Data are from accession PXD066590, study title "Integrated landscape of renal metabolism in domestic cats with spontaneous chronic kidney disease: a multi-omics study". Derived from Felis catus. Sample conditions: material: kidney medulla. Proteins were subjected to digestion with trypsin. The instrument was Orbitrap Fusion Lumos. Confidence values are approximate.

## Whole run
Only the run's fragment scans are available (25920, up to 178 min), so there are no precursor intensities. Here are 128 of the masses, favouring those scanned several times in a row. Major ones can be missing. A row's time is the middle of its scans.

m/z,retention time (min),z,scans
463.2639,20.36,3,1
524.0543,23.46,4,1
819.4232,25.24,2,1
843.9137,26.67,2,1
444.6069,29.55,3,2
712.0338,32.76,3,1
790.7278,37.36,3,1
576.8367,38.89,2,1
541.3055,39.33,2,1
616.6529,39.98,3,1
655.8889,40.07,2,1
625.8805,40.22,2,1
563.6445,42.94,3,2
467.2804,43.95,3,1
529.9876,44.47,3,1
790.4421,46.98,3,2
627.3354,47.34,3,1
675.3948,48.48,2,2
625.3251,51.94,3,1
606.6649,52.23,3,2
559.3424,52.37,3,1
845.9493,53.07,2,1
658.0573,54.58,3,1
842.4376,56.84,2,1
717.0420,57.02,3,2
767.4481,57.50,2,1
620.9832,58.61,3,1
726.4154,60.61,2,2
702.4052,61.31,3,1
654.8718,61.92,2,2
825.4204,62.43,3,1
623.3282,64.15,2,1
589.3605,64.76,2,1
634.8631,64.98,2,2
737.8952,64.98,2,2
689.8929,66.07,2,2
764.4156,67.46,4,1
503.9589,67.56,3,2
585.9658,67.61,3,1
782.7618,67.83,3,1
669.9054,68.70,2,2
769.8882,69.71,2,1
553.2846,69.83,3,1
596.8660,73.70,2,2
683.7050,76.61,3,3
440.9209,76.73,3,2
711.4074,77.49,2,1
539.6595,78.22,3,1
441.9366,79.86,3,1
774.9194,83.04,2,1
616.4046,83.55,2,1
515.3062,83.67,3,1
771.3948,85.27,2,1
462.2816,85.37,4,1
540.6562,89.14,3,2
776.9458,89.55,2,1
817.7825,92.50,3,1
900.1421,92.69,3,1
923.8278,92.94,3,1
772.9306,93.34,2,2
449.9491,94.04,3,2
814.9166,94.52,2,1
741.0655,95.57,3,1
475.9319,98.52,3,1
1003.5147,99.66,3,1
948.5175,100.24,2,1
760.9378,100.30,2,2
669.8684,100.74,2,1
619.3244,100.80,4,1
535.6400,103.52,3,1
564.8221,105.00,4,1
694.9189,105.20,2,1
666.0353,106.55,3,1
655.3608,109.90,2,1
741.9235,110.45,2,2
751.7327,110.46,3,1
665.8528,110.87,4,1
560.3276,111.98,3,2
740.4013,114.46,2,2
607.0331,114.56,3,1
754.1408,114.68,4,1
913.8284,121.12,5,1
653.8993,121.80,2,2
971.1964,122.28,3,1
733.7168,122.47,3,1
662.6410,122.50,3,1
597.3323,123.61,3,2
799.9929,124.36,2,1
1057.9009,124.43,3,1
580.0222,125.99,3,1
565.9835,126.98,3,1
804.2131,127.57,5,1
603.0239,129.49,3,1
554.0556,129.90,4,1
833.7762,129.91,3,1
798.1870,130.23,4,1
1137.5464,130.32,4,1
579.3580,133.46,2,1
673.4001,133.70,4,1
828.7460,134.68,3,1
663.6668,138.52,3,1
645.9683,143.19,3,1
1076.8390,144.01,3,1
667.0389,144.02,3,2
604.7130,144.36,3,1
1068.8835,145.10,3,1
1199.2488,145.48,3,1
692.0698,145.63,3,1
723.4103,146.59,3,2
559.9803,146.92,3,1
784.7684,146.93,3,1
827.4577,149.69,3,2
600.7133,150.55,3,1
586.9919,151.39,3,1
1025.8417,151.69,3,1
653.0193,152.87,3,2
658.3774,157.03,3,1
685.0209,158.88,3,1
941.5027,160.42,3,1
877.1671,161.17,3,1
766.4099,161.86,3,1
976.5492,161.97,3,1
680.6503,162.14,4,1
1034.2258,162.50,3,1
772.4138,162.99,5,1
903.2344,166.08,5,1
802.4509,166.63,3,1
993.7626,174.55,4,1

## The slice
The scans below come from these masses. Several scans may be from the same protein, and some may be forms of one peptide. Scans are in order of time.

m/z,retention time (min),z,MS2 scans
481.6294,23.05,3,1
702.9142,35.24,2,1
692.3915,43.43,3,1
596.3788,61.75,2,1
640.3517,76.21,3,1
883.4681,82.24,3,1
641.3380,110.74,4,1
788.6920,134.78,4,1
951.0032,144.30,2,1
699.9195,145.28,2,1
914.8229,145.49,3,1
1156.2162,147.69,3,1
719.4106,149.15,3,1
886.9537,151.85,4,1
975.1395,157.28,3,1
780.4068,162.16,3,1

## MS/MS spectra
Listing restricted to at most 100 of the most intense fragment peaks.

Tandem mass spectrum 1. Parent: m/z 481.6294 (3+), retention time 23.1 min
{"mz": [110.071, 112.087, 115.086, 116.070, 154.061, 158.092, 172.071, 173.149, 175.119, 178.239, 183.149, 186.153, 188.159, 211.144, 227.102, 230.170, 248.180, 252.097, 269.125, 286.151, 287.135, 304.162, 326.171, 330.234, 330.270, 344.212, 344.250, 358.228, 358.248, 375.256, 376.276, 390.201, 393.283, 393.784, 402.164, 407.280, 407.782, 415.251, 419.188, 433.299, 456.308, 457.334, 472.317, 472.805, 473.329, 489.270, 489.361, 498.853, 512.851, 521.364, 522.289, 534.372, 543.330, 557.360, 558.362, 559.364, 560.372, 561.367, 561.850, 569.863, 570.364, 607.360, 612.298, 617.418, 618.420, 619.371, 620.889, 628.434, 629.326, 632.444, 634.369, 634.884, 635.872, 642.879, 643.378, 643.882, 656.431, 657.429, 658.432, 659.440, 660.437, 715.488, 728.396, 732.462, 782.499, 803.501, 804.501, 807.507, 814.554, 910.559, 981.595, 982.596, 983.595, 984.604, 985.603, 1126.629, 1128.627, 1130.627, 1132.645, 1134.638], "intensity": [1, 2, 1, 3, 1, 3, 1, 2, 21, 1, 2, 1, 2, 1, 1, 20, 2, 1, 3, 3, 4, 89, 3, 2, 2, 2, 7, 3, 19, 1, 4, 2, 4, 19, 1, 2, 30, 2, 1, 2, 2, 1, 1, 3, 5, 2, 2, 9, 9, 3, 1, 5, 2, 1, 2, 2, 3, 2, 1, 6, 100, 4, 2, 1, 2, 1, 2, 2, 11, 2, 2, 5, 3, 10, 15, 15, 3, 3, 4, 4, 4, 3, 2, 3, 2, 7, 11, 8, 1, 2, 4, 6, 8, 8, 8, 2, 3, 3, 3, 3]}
Assigned peaks: 112.09 [immonium R-NH3], 158.09 [y1-NH3], 175.12 [y1], 183.15 [internal-PI-CO], 211.14 [internal-PI], 230.17 [cleaved tag], 286.15 [y2-H2O], 287.14 [y2-NH3], 304.16 [y2], 326.17 [internal-PID], 330.23 [a1], 358.23 [b1], 358.25 [b2++], 402.16 [y3-NH3], 407.78 [b3++], 419.19 [y3], 456.31 [b4++], 457.33 [internal-K[+229.1629]V], 512.85 [b5++], 543.33 [y7++], 561.85 [b6-NH3++], 570.36 [b6++], 612.30 [y5-NH3], 629.33 [y5], 634.88 [b7++], 715.49 [b2], 728.40 [y6], 814.55 [b3]
Candidates, best first:
#1 [+229.1629]-QK[+229.1629]VPIDER, probability 99%

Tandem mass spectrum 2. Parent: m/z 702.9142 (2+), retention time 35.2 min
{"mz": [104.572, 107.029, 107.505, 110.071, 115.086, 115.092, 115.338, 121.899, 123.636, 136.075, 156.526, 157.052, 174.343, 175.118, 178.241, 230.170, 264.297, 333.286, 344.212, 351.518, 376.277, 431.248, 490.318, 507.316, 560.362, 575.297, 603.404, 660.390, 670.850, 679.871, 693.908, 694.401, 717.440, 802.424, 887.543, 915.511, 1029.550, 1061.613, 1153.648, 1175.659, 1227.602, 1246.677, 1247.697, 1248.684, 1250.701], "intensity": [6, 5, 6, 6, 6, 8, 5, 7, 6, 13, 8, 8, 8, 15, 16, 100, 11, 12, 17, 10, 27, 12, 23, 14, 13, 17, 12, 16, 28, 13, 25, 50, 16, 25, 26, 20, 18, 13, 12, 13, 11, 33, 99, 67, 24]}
Assigned peaks: 230.17 [cleaved tag], 344.21 [b1], 376.28 [y1], 431.25 [b2], 490.32 [y2], 575.30 [b4], 603.40 [y3], 693.91 [parent-H2O++], 694.40 [parent-NH3++], 717.44 [y4], 802.42 [b6], 887.54 [y6], 915.51 [b7], 1029.55 [b8], 1061.61 [y8]
Candidates, best first:
#1 [+229.1629]-NSSGLNLNK[+229.1629], probability 99%

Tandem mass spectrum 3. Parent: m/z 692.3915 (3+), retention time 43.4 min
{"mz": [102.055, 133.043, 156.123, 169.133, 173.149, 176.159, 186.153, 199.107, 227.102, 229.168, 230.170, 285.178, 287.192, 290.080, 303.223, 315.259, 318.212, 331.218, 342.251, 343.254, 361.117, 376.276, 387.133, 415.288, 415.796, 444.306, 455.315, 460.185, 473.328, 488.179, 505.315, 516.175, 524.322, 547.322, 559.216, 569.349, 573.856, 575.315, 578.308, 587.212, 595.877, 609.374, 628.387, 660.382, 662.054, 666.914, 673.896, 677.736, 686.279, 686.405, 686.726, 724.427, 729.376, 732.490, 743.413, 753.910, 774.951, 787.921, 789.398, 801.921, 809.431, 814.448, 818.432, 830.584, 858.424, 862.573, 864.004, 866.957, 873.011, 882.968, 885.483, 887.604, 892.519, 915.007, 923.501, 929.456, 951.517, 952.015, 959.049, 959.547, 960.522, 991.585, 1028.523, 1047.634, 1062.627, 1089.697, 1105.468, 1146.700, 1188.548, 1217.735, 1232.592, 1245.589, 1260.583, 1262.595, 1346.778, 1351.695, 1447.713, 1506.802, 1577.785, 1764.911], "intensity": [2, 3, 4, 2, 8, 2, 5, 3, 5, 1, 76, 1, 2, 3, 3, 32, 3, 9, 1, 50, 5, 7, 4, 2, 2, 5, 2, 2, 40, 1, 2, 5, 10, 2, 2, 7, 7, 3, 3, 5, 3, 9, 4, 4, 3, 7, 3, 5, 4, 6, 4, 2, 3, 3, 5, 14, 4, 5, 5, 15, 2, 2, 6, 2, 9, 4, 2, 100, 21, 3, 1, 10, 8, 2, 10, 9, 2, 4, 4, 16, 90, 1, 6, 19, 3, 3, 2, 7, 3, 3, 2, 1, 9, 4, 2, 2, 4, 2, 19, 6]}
Assigned peaks: 102.06 [immonium E], 133.04 [immonium C(cam)], 199.11 [internal-PE-CO], 227.10 [internal-PE], 230.17 [cleaved tag], 290.08 [internal-EC[+57.0215]], 315.26 [a1], 343.25 [b1], 361.12 [internal-C[+57.0215]EA], 376.28 [y1], 387.13 [internal-PEC[+57.0215]], 415.29 [internal-GK[+229.1629]], 415.80 [y3++], 444.31 [y4++], 455.32 [y2-H2O], 460.19 [internal-C[+57.0215]EAV], 473.33 [y2], 516.18 [internal-PEC[+57.0215]E], 524.32 [y5++], 569.35 [b3], 573.86 [y6++], 575.32 [internal-C[+57.0215]GK[+229.1629]], 578.31 [y11+++], 587.21 [internal-PEC[+57.0215]EA], 609.37 [y7++], 673.90 [y8++], 686.28 [internal-PEC[+57.0215]EAV], 729.38 [b4], 753.91 [y9++], 801.92 [b10++], 809.43 [y10-H2O++], 818.43 [y10++], 830.58 [y3], 858.42 [b5], 866.96 [y11++], 887.60 [y4], 929.46 [b6], 1028.52 [b7], 1047.63 [y5], 1146.70 [y6], 1188.55 [b8], 1217.74 [y7], 1245.59 [b9], 1346.78 [y8], 1506.80 [y9]
Candidates, best first:
#1 [+229.1629]-LPEC[+57.0215]EAVC[+57.0215]GK[+229.1629]PK[+229.1629], probability 99%
Probably mixed in: [+229.1629]-TPVTDAATGAVK[+229.1629]EK[+229.1629] [z=3] - 505.32 [y2], 628.39 [b4], 743.41 [b5], 814.45 [b6], 862.57 [y3], 885.48 [b7], 1089.70 [y6]

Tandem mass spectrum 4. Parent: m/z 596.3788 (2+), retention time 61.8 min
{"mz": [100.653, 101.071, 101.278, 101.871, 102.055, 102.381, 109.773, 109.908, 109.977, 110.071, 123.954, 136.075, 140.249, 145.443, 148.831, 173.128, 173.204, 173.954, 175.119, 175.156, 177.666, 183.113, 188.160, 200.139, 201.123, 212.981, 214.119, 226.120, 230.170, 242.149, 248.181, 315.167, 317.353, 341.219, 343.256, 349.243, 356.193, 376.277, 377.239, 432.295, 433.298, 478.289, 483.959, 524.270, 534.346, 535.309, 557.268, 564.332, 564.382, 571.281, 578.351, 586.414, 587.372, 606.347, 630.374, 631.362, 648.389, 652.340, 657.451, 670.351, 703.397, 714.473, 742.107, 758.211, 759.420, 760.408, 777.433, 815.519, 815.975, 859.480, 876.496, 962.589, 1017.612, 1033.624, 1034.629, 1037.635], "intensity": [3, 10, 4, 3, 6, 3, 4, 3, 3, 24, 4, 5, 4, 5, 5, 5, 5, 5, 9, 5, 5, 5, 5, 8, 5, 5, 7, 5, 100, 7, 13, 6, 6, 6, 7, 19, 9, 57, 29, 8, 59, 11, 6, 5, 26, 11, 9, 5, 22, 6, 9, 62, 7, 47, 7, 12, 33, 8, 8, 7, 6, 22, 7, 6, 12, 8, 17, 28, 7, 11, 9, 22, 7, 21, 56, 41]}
Assigned peaks: 226.12 [internal-GAP], 230.17 [cleaved tag], 349.24 [a1], 376.28 [y1], 377.24 [b1], 478.29 [b2], 535.31 [b3], 578.35 [a4], 586.41 [y3], 587.37 [parent-H2O++], 606.35 [b4], 657.45 [y4], 703.40 [b5], 714.47 [y5], 815.52 [y6]
Candidates, best first:
#1 [+229.1629]-FTGAPLK[+229.1629], probability 99%

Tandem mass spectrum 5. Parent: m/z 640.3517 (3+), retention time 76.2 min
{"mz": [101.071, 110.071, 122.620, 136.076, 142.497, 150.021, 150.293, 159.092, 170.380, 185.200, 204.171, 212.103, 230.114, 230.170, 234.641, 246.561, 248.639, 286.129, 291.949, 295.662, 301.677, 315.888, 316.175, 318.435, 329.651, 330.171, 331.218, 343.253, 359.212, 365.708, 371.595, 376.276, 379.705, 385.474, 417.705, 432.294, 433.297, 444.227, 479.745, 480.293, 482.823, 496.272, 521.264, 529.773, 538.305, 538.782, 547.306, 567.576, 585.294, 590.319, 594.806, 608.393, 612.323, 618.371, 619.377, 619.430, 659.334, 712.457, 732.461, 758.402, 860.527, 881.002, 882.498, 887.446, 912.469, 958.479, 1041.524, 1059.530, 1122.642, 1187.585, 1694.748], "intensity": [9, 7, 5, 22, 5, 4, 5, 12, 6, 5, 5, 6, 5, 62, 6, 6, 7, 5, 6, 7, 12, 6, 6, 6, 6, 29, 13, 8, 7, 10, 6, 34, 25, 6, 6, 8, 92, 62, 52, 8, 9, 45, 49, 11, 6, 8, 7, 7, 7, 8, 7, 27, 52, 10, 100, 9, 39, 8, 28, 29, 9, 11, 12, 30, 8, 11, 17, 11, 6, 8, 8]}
Assigned peaks: 101.07 [immonium Q], 110.07 [immonium H], 136.08 [immonium Y], 159.09 [immonium W], 212.10 [internal-TQ-H2O], 230.11 [internal-TQ], 230.17 [cleaved tag], 248.64 [b2++], 301.68 [y3-NH3++], 330.17 [b3++], 331.22 [a1], 359.21 [b1], 376.28 [y1], 379.71 [b4++], 433.30 [y2], 444.23 [b5++], 479.75 [b6++], 496.27 [b2], 521.26 [b7-H2O++], 585.29 [b8-H2O++], 619.38 [y3], 659.33 [b3], 732.46 [y4], 758.40 [b4], 860.53 [y5], 887.45 [b5], 958.48 [b6], 1041.52 [b7-H2O], 1059.53 [b7], 1187.59 [b8]
Candidates, best first:
#1 [+229.1629]-EHYVEATQLWGK[+229.1629], probability 99%

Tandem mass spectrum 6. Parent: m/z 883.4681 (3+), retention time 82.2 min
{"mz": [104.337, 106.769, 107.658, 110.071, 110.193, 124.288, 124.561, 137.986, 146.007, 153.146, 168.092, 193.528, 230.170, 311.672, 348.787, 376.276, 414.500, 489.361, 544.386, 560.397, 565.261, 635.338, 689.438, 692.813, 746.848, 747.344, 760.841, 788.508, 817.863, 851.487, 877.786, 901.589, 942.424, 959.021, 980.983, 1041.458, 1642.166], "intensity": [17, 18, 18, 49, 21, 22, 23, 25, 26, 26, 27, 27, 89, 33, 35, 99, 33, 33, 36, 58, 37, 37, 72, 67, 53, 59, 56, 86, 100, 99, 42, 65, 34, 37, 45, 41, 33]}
Assigned peaks: 110.07 [immonium H], 230.17 [cleaved tag], 376.28 [y1], 489.36 [y2], 560.40 [y3], 689.44 [y4], 760.84 [b11++], 788.51 [y5], 817.86 [b12++], 877.79 [parent-NH3+++], 901.59 [y6], 959.02 [y15++], 1041.46 [b7]
Candidates, best first:
#1 [+229.1629]-EC[+57.0215]VNHGDLNDHNILVEAIK[+229.1629], probability 99%

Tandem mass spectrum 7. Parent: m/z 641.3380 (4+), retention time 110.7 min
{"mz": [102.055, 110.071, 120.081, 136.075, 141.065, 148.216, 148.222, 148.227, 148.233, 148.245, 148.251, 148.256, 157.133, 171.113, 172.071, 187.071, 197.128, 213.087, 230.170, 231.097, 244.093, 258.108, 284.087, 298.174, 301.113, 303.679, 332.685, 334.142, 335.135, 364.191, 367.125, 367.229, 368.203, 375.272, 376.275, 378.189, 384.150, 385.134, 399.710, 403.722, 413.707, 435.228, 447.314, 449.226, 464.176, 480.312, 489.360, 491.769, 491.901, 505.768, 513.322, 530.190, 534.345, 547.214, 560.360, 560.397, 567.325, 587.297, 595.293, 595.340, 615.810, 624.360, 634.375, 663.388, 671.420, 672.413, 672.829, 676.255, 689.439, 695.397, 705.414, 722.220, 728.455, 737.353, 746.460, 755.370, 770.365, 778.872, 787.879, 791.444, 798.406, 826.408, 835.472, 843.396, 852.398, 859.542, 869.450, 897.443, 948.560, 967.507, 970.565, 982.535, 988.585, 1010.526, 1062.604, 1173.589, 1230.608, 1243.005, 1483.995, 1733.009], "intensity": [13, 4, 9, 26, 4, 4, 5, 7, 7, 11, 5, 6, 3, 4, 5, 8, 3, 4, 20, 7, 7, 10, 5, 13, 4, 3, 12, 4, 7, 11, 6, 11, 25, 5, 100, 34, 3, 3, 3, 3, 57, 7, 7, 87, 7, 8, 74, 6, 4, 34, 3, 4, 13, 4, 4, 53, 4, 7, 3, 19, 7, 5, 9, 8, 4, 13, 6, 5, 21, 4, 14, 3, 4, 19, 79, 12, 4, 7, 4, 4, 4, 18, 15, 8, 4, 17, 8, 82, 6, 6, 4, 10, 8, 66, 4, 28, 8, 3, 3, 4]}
Assigned peaks: 102.06 [immonium E], 110.07 [immonium H], 136.08 [immonium Y], 171.11 [internal-IG], 172.07 [internal-GN], 187.07 [internal-GE], 213.09 [internal-ET-H2O], 230.17 [cleaved tag], 231.10 [internal-ET], 244.09 [internal-NE], 258.11 [internal-GEA], 298.17 [b3++], 301.11 [internal-GNE], 335.14 [internal-YGN], 367.23 [b1], 376.28 [y1], 378.19 [b4++], 413.71 [b5++], 449.23 [b6++], 464.18 [internal-YGNE], 480.31 [b2], 489.36 [y2], 505.77 [b7++], 560.40 [y3], 587.30 [b8++], 595.34 [b3], 615.81 [b9++], 672.41 [y4-NH3], 672.83 [b10++], 689.44 [y4], 728.46 [y5-H2O], 737.35 [b11++], 746.46 [y5], 755.37 [b4], 778.87 [b12-H2O++], 787.88 [b12++], 826.41 [b5], 843.40 [b13-H2O++], 852.40 [b13++], 859.54 [y6], 869.45 [a6], 897.44 [b6], 982.54 [a7], 988.59 [y7], 1010.53 [b7], 1173.59 [b8], 1230.61 [b9]
Candidates, best first:
#1 [+229.1629]-HIDC[+57.0215]AAIYGNETEIGEALK[+229.1629], probability 99%

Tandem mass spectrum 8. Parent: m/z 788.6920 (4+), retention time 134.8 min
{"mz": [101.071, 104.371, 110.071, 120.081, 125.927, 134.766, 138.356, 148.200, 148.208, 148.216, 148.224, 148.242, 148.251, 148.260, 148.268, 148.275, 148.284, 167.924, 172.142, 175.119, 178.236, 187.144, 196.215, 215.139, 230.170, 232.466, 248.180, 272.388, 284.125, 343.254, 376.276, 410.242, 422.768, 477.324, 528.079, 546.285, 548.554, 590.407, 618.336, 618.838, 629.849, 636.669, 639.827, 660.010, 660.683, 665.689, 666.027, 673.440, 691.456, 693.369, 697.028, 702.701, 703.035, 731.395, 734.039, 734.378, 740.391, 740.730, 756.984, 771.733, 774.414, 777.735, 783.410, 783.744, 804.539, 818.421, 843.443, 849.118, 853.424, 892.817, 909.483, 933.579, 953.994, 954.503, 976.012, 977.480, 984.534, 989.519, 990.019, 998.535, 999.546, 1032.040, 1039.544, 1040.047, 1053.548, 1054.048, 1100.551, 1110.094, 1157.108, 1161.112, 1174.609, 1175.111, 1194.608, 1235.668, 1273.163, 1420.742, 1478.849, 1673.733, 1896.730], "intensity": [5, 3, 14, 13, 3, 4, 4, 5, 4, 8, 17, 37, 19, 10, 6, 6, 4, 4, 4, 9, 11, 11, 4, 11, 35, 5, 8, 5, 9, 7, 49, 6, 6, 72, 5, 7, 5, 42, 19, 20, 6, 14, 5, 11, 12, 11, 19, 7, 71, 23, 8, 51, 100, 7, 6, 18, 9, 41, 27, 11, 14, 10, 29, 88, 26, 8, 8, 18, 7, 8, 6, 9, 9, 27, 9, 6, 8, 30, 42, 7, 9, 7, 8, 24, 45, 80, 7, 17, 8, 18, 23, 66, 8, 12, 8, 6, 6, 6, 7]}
Assigned peaks: 101.07 [immonium Q], 120.08 [immonium F], 230.17 [cleaved tag], 376.28 [y1], 422.77 [b3++], 477.32 [y2], 590.41 [y3], 618.34 [b6++], 618.84 [b6++ isotope], 660.01 [b13+++], 673.44 [y4-H2O], 691.46 [y4], 702.70 [b14+++], 703.04 [b14+++ isotope], 740.39 [b15+++], 783.41 [b16+++], 804.54 [y5], 818.42 [b9++], 853.42 [b10-NH3++], 909.48 [b11-H2O++], 933.58 [y6], 953.99 [b12++], 989.52 [b13++], 990.02 [b13++ isotope], 1053.55 [b14++], 1054.05 [b14++ isotope], 1110.09 [b15++], 1174.61 [b16++], 1235.67 [b6], 1273.16 [b18-NH3++]
Candidates, best first:
#1 [+229.1629]-K[+229.1629]QEFEDERDSLAAQLEITLTK[+229.1629], probability 99%

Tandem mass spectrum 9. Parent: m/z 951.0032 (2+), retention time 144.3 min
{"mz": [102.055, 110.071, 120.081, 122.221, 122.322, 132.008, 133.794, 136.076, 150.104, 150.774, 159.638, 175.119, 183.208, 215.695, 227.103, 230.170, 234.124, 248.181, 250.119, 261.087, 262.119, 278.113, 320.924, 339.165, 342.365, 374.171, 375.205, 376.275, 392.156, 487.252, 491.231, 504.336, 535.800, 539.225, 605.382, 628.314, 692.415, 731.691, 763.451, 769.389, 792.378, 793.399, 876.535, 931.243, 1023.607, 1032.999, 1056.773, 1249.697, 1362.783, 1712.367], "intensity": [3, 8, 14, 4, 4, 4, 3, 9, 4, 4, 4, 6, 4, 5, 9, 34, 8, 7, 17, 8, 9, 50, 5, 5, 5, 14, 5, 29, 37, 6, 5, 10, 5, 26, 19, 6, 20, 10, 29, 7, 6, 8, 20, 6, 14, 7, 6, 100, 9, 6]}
Assigned peaks: 102.06 [immonium E], 120.08 [immonium F], 136.08 [immonium Y], 227.10 [internal-PE], 230.17 [cleaved tag], 234.12 [internal-NF-CO], 250.12 [a2], 261.09 [b2-NH3], 262.12 [internal-NF], 278.11 [b2], 374.17 [internal-PEF], 375.21 [internal-NFL], 376.28 [y1], 392.16 [b3], 487.25 [internal-FLPE], 504.34 [y2], 539.23 [b4], 605.38 [y3], 692.42 [y4], 763.45 [y5], 876.54 [y6], 1023.61 [y7], 1249.70 [y9], 1362.78 [y10]
Candidates, best first:
#1 NYNFLPEFLASTQK[+229.1629], probability 99%

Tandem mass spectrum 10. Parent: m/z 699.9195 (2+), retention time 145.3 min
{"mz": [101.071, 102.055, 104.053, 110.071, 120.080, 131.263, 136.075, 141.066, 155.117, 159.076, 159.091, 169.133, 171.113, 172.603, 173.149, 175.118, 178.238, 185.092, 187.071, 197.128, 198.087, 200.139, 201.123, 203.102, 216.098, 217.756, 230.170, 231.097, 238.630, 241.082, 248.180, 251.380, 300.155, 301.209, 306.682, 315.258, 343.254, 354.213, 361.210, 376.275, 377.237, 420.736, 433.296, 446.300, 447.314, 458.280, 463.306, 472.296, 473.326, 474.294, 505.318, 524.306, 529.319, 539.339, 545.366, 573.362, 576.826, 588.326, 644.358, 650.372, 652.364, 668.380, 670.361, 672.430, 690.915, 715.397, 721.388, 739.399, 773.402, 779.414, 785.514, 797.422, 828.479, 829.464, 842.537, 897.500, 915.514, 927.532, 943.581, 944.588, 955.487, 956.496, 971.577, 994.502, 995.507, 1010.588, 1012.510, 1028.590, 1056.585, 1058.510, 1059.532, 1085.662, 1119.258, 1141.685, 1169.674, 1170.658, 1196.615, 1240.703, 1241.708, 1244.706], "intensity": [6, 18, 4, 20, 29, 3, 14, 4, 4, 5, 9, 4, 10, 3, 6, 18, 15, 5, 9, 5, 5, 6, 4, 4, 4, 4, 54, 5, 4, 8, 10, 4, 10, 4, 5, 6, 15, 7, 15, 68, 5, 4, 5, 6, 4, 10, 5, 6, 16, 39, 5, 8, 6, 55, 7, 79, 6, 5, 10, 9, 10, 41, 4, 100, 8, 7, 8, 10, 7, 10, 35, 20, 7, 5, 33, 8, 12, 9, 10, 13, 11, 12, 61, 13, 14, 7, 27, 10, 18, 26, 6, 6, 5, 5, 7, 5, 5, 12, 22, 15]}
Assigned peaks: 102.06 [immonium E], 159.09 [immonium W], 175.12 [y1], 230.17 [cleaved tag], 315.26 [a1], 343.25 [b1], 354.21 [y3-NH3], 472.30 [b2], 529.32 [b3], 690.92 [parent-H2O++], 715.40 [b4], 828.48 [b5], 897.50 [b6-H2O], 915.51 [b6], 927.53 [y8], 1010.59 [b7-H2O], 1028.59 [b7], 1056.59 [y9]
Candidates, best first:
#1 [+229.1629]-LEGWLSLPVR, probability 90%

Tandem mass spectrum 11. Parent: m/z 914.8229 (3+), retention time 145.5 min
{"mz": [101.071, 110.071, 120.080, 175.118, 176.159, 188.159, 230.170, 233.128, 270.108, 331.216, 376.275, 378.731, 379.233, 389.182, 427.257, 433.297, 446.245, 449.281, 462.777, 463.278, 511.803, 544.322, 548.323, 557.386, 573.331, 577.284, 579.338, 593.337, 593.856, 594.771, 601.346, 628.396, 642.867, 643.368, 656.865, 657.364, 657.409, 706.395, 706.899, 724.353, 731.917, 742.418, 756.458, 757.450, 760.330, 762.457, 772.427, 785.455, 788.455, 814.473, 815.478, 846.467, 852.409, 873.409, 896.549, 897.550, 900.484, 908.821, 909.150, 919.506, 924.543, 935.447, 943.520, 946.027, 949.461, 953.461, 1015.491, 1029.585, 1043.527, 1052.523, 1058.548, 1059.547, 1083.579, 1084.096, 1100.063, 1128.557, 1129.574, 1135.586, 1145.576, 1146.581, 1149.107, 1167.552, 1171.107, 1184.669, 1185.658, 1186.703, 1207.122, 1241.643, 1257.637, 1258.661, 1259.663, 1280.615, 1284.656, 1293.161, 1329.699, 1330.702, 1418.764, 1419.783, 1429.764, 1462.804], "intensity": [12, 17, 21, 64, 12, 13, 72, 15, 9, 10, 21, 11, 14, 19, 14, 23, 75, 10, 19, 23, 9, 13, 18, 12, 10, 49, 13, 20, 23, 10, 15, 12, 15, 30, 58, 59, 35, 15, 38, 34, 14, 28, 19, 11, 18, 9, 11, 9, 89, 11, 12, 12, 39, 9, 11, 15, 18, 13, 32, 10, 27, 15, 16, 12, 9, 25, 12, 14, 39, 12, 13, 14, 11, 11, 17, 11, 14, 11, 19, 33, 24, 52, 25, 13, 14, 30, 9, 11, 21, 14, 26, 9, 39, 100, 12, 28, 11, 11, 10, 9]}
Assigned peaks: 101.07 [immonium Q], 120.08 [immonium F], 175.12 [y1], 230.17 [cleaved tag], 331.22 [b1], 446.25 [b2], 544.32 [y5], 577.28 [b3], 593.86 [y9++], 657.41 [y6], 724.35 [b4], 731.92 [y11++], 772.43 [y7], 788.46 [y12++], 852.41 [b5], 908.82 [parent-H2O+++], 909.15 [parent-NH3+++], 935.45 [b6-H2O], 946.03 [y15++], 953.46 [b6], 1043.53 [b14++], 1052.52 [b7], 1083.58 [y17++], 1100.06 [b15++], 1135.59 [b16++], 1149.11 [y18++], 1167.55 [b8], 1171.11 [b17++], 1186.70 [y9], 1280.62 [b9], 1284.66 [b19++], 1462.80 [y11]
Candidates, best first:
#1 [+229.1629]-TDMFQTVDLFEGK[+229.1629]DLAAVQR, probability 99%
Probably mixed in: [+229.1629]-RLEQPAPYQVALSDELQALVDR [z=3] - 573.33 [y5], 628.40 [b3], 756.46 [b4], 814.47 [y7], 924.54 [b6], 943.52 [y8], 1058.55 [y9], 1145.58 [y10], 1258.66 [y11], 1329.70 [y12]

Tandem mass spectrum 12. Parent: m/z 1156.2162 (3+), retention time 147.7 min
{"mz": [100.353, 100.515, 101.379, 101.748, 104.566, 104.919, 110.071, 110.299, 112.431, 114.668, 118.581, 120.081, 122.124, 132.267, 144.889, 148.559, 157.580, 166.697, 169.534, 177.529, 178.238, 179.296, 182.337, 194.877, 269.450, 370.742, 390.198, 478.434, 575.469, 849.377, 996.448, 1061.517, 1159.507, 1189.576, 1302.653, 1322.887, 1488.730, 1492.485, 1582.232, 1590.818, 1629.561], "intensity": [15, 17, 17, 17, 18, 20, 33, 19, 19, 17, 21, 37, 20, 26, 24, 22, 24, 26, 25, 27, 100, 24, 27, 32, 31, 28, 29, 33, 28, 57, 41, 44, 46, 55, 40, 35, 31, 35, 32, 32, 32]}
Assigned peaks: 110.07 [immonium H], 120.08 [immonium F], 390.20 [b1], 849.38 [b5], 996.45 [b6], 1061.52 [y10], 1159.51 [b7], 1189.58 [y11], 1302.65 [y12], 1488.73 [y13]
Candidates, best first:
#1 [+229.1629]-C[+57.0215]WASDFYPQDIDLHWIQGGNTVETEVR with an M+1 precursor, probability 90%

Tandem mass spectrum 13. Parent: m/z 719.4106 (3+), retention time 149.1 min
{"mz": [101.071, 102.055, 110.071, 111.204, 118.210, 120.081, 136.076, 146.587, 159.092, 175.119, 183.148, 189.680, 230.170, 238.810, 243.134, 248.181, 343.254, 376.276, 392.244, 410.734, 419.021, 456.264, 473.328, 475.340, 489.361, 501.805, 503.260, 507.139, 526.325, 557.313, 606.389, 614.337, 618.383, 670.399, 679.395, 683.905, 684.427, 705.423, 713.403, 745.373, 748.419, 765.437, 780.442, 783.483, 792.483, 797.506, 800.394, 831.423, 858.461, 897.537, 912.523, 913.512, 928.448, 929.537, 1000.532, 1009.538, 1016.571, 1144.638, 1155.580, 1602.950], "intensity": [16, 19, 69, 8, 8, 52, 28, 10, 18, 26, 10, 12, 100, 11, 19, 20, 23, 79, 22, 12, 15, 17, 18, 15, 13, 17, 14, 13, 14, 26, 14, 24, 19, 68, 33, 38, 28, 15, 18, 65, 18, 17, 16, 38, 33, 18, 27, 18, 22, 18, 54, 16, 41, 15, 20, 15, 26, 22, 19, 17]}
Assigned peaks: 101.07 [immonium Q], 102.06 [immonium E], 110.07 [immonium H], 120.08 [immonium F], 175.12 [y1], 230.17 [cleaved tag], 557.31 [b3], 670.40 [b4], 679.40 [y5], 713.40 [parent-NH3+++], 783.48 [b5], 792.48 [y6], 912.52 [b6], 929.54 [y7], 1016.57 [y8], 1144.64 [y9]
Candidates, best first:
#1 [+229.1629]-TPELIEVQSHIIMFLR with an M+1 precursor, probability 99%

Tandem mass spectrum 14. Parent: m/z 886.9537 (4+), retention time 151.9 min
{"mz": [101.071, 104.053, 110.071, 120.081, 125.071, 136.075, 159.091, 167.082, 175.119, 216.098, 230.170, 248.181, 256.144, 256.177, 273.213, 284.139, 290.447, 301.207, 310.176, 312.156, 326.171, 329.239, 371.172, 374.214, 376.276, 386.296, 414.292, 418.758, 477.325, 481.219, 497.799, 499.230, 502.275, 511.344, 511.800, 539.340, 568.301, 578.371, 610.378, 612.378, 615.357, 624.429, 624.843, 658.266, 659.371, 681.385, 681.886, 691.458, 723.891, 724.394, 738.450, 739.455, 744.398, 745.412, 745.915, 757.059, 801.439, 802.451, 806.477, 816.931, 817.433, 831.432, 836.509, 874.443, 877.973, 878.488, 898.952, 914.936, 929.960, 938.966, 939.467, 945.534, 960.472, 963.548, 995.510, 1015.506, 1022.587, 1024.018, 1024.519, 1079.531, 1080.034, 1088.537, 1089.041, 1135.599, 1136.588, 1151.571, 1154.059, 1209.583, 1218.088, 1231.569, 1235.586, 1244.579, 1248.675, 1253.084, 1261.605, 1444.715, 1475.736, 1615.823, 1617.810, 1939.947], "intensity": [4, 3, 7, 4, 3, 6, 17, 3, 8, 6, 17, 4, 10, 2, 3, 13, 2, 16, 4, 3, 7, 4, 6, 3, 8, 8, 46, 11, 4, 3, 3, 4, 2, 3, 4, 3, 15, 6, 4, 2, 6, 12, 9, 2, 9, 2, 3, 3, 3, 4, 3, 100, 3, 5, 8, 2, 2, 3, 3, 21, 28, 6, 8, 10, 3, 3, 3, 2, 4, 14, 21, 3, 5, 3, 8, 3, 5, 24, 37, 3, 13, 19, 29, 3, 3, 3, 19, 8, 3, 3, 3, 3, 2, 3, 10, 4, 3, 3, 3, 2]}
Assigned peaks: 101.07 [immonium Q], 104.05 [immonium M], 159.09 [immonium W], 175.12 [y1], 216.10 [internal-SQ], 230.17 [cleaved tag], 256.14 [internal-PW-CO], 273.21 [a1], 284.14 [internal-PW], 301.21 [b1], 326.17 [internal-PLD], 371.17 [internal-PWS], 374.21 [y3], 386.30 [a2], 414.29 [b2], 499.23 [internal-PWSQ], 502.28 [y4], 511.34 [b3], 615.36 [y5], 624.43 [b4], 659.37 [y9++], 723.89 [y10++], 724.39 [y10++ isotope], 739.46 [b5], 744.40 [y6], 816.93 [y11++], 817.43 [y11++ isotope], 831.43 [y7], 836.51 [b6], 874.44 [y12++], 929.96 [y13-H2O++], 938.97 [y13++], 939.47 [y13++ isotope], 960.47 [y8], 995.51 [y14++], 1015.51 [y15-NH3++], 1022.59 [b7], 1024.02 [y15++], 1024.52 [y15++ isotope], 1079.53 [y16-H2O++], 1080.03 [y16-NH3++], 1088.54 [y16++], 1089.04 [y16++ isotope], 1154.06 [y17++], 1209.58 [y18-NH3++], 1218.09 [y18++], 1253.08 [y19-NH3++], 1261.61 [y19++], 1615.82 [y11-NH3]
Candidates, best first:
#1 [+229.1629]-AIPLDPWSQMEGIEDWEK[+229.1629]ESELQQAR with an M+1 precursor, probability 99%

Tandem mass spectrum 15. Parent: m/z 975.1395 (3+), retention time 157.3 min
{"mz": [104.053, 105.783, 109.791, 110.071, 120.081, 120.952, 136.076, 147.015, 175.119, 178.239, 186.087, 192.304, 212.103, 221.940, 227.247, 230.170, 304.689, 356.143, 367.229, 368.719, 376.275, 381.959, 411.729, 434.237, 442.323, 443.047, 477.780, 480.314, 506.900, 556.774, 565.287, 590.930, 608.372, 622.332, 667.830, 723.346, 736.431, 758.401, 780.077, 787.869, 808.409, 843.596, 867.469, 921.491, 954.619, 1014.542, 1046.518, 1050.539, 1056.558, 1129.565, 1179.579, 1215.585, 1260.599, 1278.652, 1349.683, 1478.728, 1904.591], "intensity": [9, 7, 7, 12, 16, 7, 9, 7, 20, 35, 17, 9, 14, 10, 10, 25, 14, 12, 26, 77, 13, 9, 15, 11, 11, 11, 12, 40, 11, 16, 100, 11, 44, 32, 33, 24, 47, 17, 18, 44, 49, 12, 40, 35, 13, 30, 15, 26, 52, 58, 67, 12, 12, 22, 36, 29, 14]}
Assigned peaks: 104.05 [immonium M], 110.07 [immonium H], 120.08 [immonium F], 175.12 [y1], 186.09 [internal-GQ], 230.17 [cleaved tag], 304.69 [b3++], 367.23 [b1], 368.72 [b4++], 434.24 [b5++], 480.31 [b2], 556.77 [b7-NH3++], 565.29 [b7++], 608.37 [b3], 622.33 [y5], 723.35 [b10++], 736.43 [b4], 787.87 [b11++], 808.41 [y6], 867.47 [b5], 921.49 [y7], 1014.54 [b6], 1050.54 [y8], 1129.57 [b7], 1179.58 [y9], 1260.60 [b8], 1278.65 [y10], 1349.68 [y11], 1478.73 [y12]
Candidates, best first:
#1 [+229.1629]-HLQQMFDMGQEAVEEIWFQTAR, probability 99%

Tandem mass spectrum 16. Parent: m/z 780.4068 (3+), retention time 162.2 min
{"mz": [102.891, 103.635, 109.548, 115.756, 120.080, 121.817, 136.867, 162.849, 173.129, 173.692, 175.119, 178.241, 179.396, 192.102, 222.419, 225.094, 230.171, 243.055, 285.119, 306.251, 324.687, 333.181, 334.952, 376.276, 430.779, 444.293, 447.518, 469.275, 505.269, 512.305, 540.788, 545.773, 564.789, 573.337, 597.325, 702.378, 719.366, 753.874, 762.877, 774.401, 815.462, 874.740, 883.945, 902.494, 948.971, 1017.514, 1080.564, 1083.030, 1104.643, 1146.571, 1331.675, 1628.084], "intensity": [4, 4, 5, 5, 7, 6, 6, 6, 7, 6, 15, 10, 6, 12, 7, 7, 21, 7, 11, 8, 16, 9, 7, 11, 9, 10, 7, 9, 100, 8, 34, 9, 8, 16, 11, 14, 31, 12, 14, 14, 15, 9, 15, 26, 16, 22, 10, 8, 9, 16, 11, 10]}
Assigned peaks: 120.08 [immonium F], 175.12 [y1], 230.17 [cleaved tag], 324.69 [b3++], 444.29 [y4], 505.27 [b6++], 540.79 [b7++], 573.34 [y5], 597.33 [b8++], 702.38 [y6], 719.37 [b10++], 753.87 [b11-H2O++], 762.88 [b11++], 774.40 [parent-H2O+++], 815.46 [y7], 883.95 [b13++], 902.49 [y8], 1017.51 [y9], 1080.56 [b7], 1146.57 [y10]
Candidates, best first:
#1 [+229.1629]-FRDFVDALEDSLEEVAVR, probability 99%

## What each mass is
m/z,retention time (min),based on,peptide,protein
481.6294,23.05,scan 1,[+229.1629]-QK[+229.1629]VPIDER,Haptoglobin (E3UTY9)
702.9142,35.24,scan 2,[+229.1629]-NSSGLNLNK[+229.1629],Glutathione-disulfide reductase (A0ABI7YTM7)
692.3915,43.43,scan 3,[+229.1629]-LPEC[+57.0215]EAVC[+57.0215]GK[+229.1629]PK[+229.1629],Haptoglobin (E3UTY9)
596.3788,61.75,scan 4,[+229.1629]-FTGAPLK[+229.1629],Metaxin-1 (A0ABI7X0A5)
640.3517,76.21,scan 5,[+229.1629]-EHYVEATQLWGK[+229.1629],SCPEP1
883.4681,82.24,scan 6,[+229.1629]-EC[+57.0215]VNHGDLNDHNILVEAIK[+229.1629],HYKK
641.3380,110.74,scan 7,[+229.1629]-HIDC[+57.0215]AAIYGNETEIGEALK[+229.1629],AKR1A1
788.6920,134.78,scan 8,[+229.1629]-K[+229.1629]QEFEDERDSLAAQLEITLTK[+229.1629],ROCK2
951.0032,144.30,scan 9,NYNFLPEFLASTQK[+229.1629],SERPINB1
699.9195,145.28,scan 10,[+229.1629]-LEGWLSLPVR,ROCK2
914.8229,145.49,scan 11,[+229.1629]-TDMFQTVDLFEGK[+229.1629]DLAAVQR,TAGLN
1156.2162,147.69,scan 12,[+229.1629]-C[+57.0215]WASDFYPQDIDLHWIQGGNTVETEVR with an M+1 precursor,AZGP1
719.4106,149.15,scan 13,[+229.1629]-TPELIEVQSHIIMFLR with an M+1 precursor,HYKK
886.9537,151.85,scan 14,[+229.1629]-AIPLDPWSQMEGIEDWEK[+229.1629]ESELQQAR with an M+1 precursor,AZGP1
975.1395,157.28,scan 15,[+229.1629]-HLQQMFDMGQEAVEEIWFQTAR,HYKK
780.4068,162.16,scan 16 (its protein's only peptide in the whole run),[+229.1629]-FRDFVDALEDSLEEVAVR,PBXIP1 (rests on one peptide)

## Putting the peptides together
- Scans 1 and 3: 2 peptides of Haptoglobin (E3UTY9). These scans cover residues 83-94 and 195-202 of its 347 residues.
- Scans 6, 13 and 15: 3 peptides of Hydroxylysine kinase (HYKK, A0ABI7XHB0). These scans cover residues 87-102, 233-251 and 357-378 of its 386 residues.
- Scans 8 and 10: 2 peptides of Rho-associated protein kinase 2 (ROCK2, A0ABI7XUY4). These scans cover residues 901-921 and 1212-1221 of its 1475 residues.
- Scans 12 and 14: 2 peptides of Ig-like domain-containing protein (AZGP1, A0ABI7WDX1). These scans cover residues 68-93 and 222-248 of its 296 residues.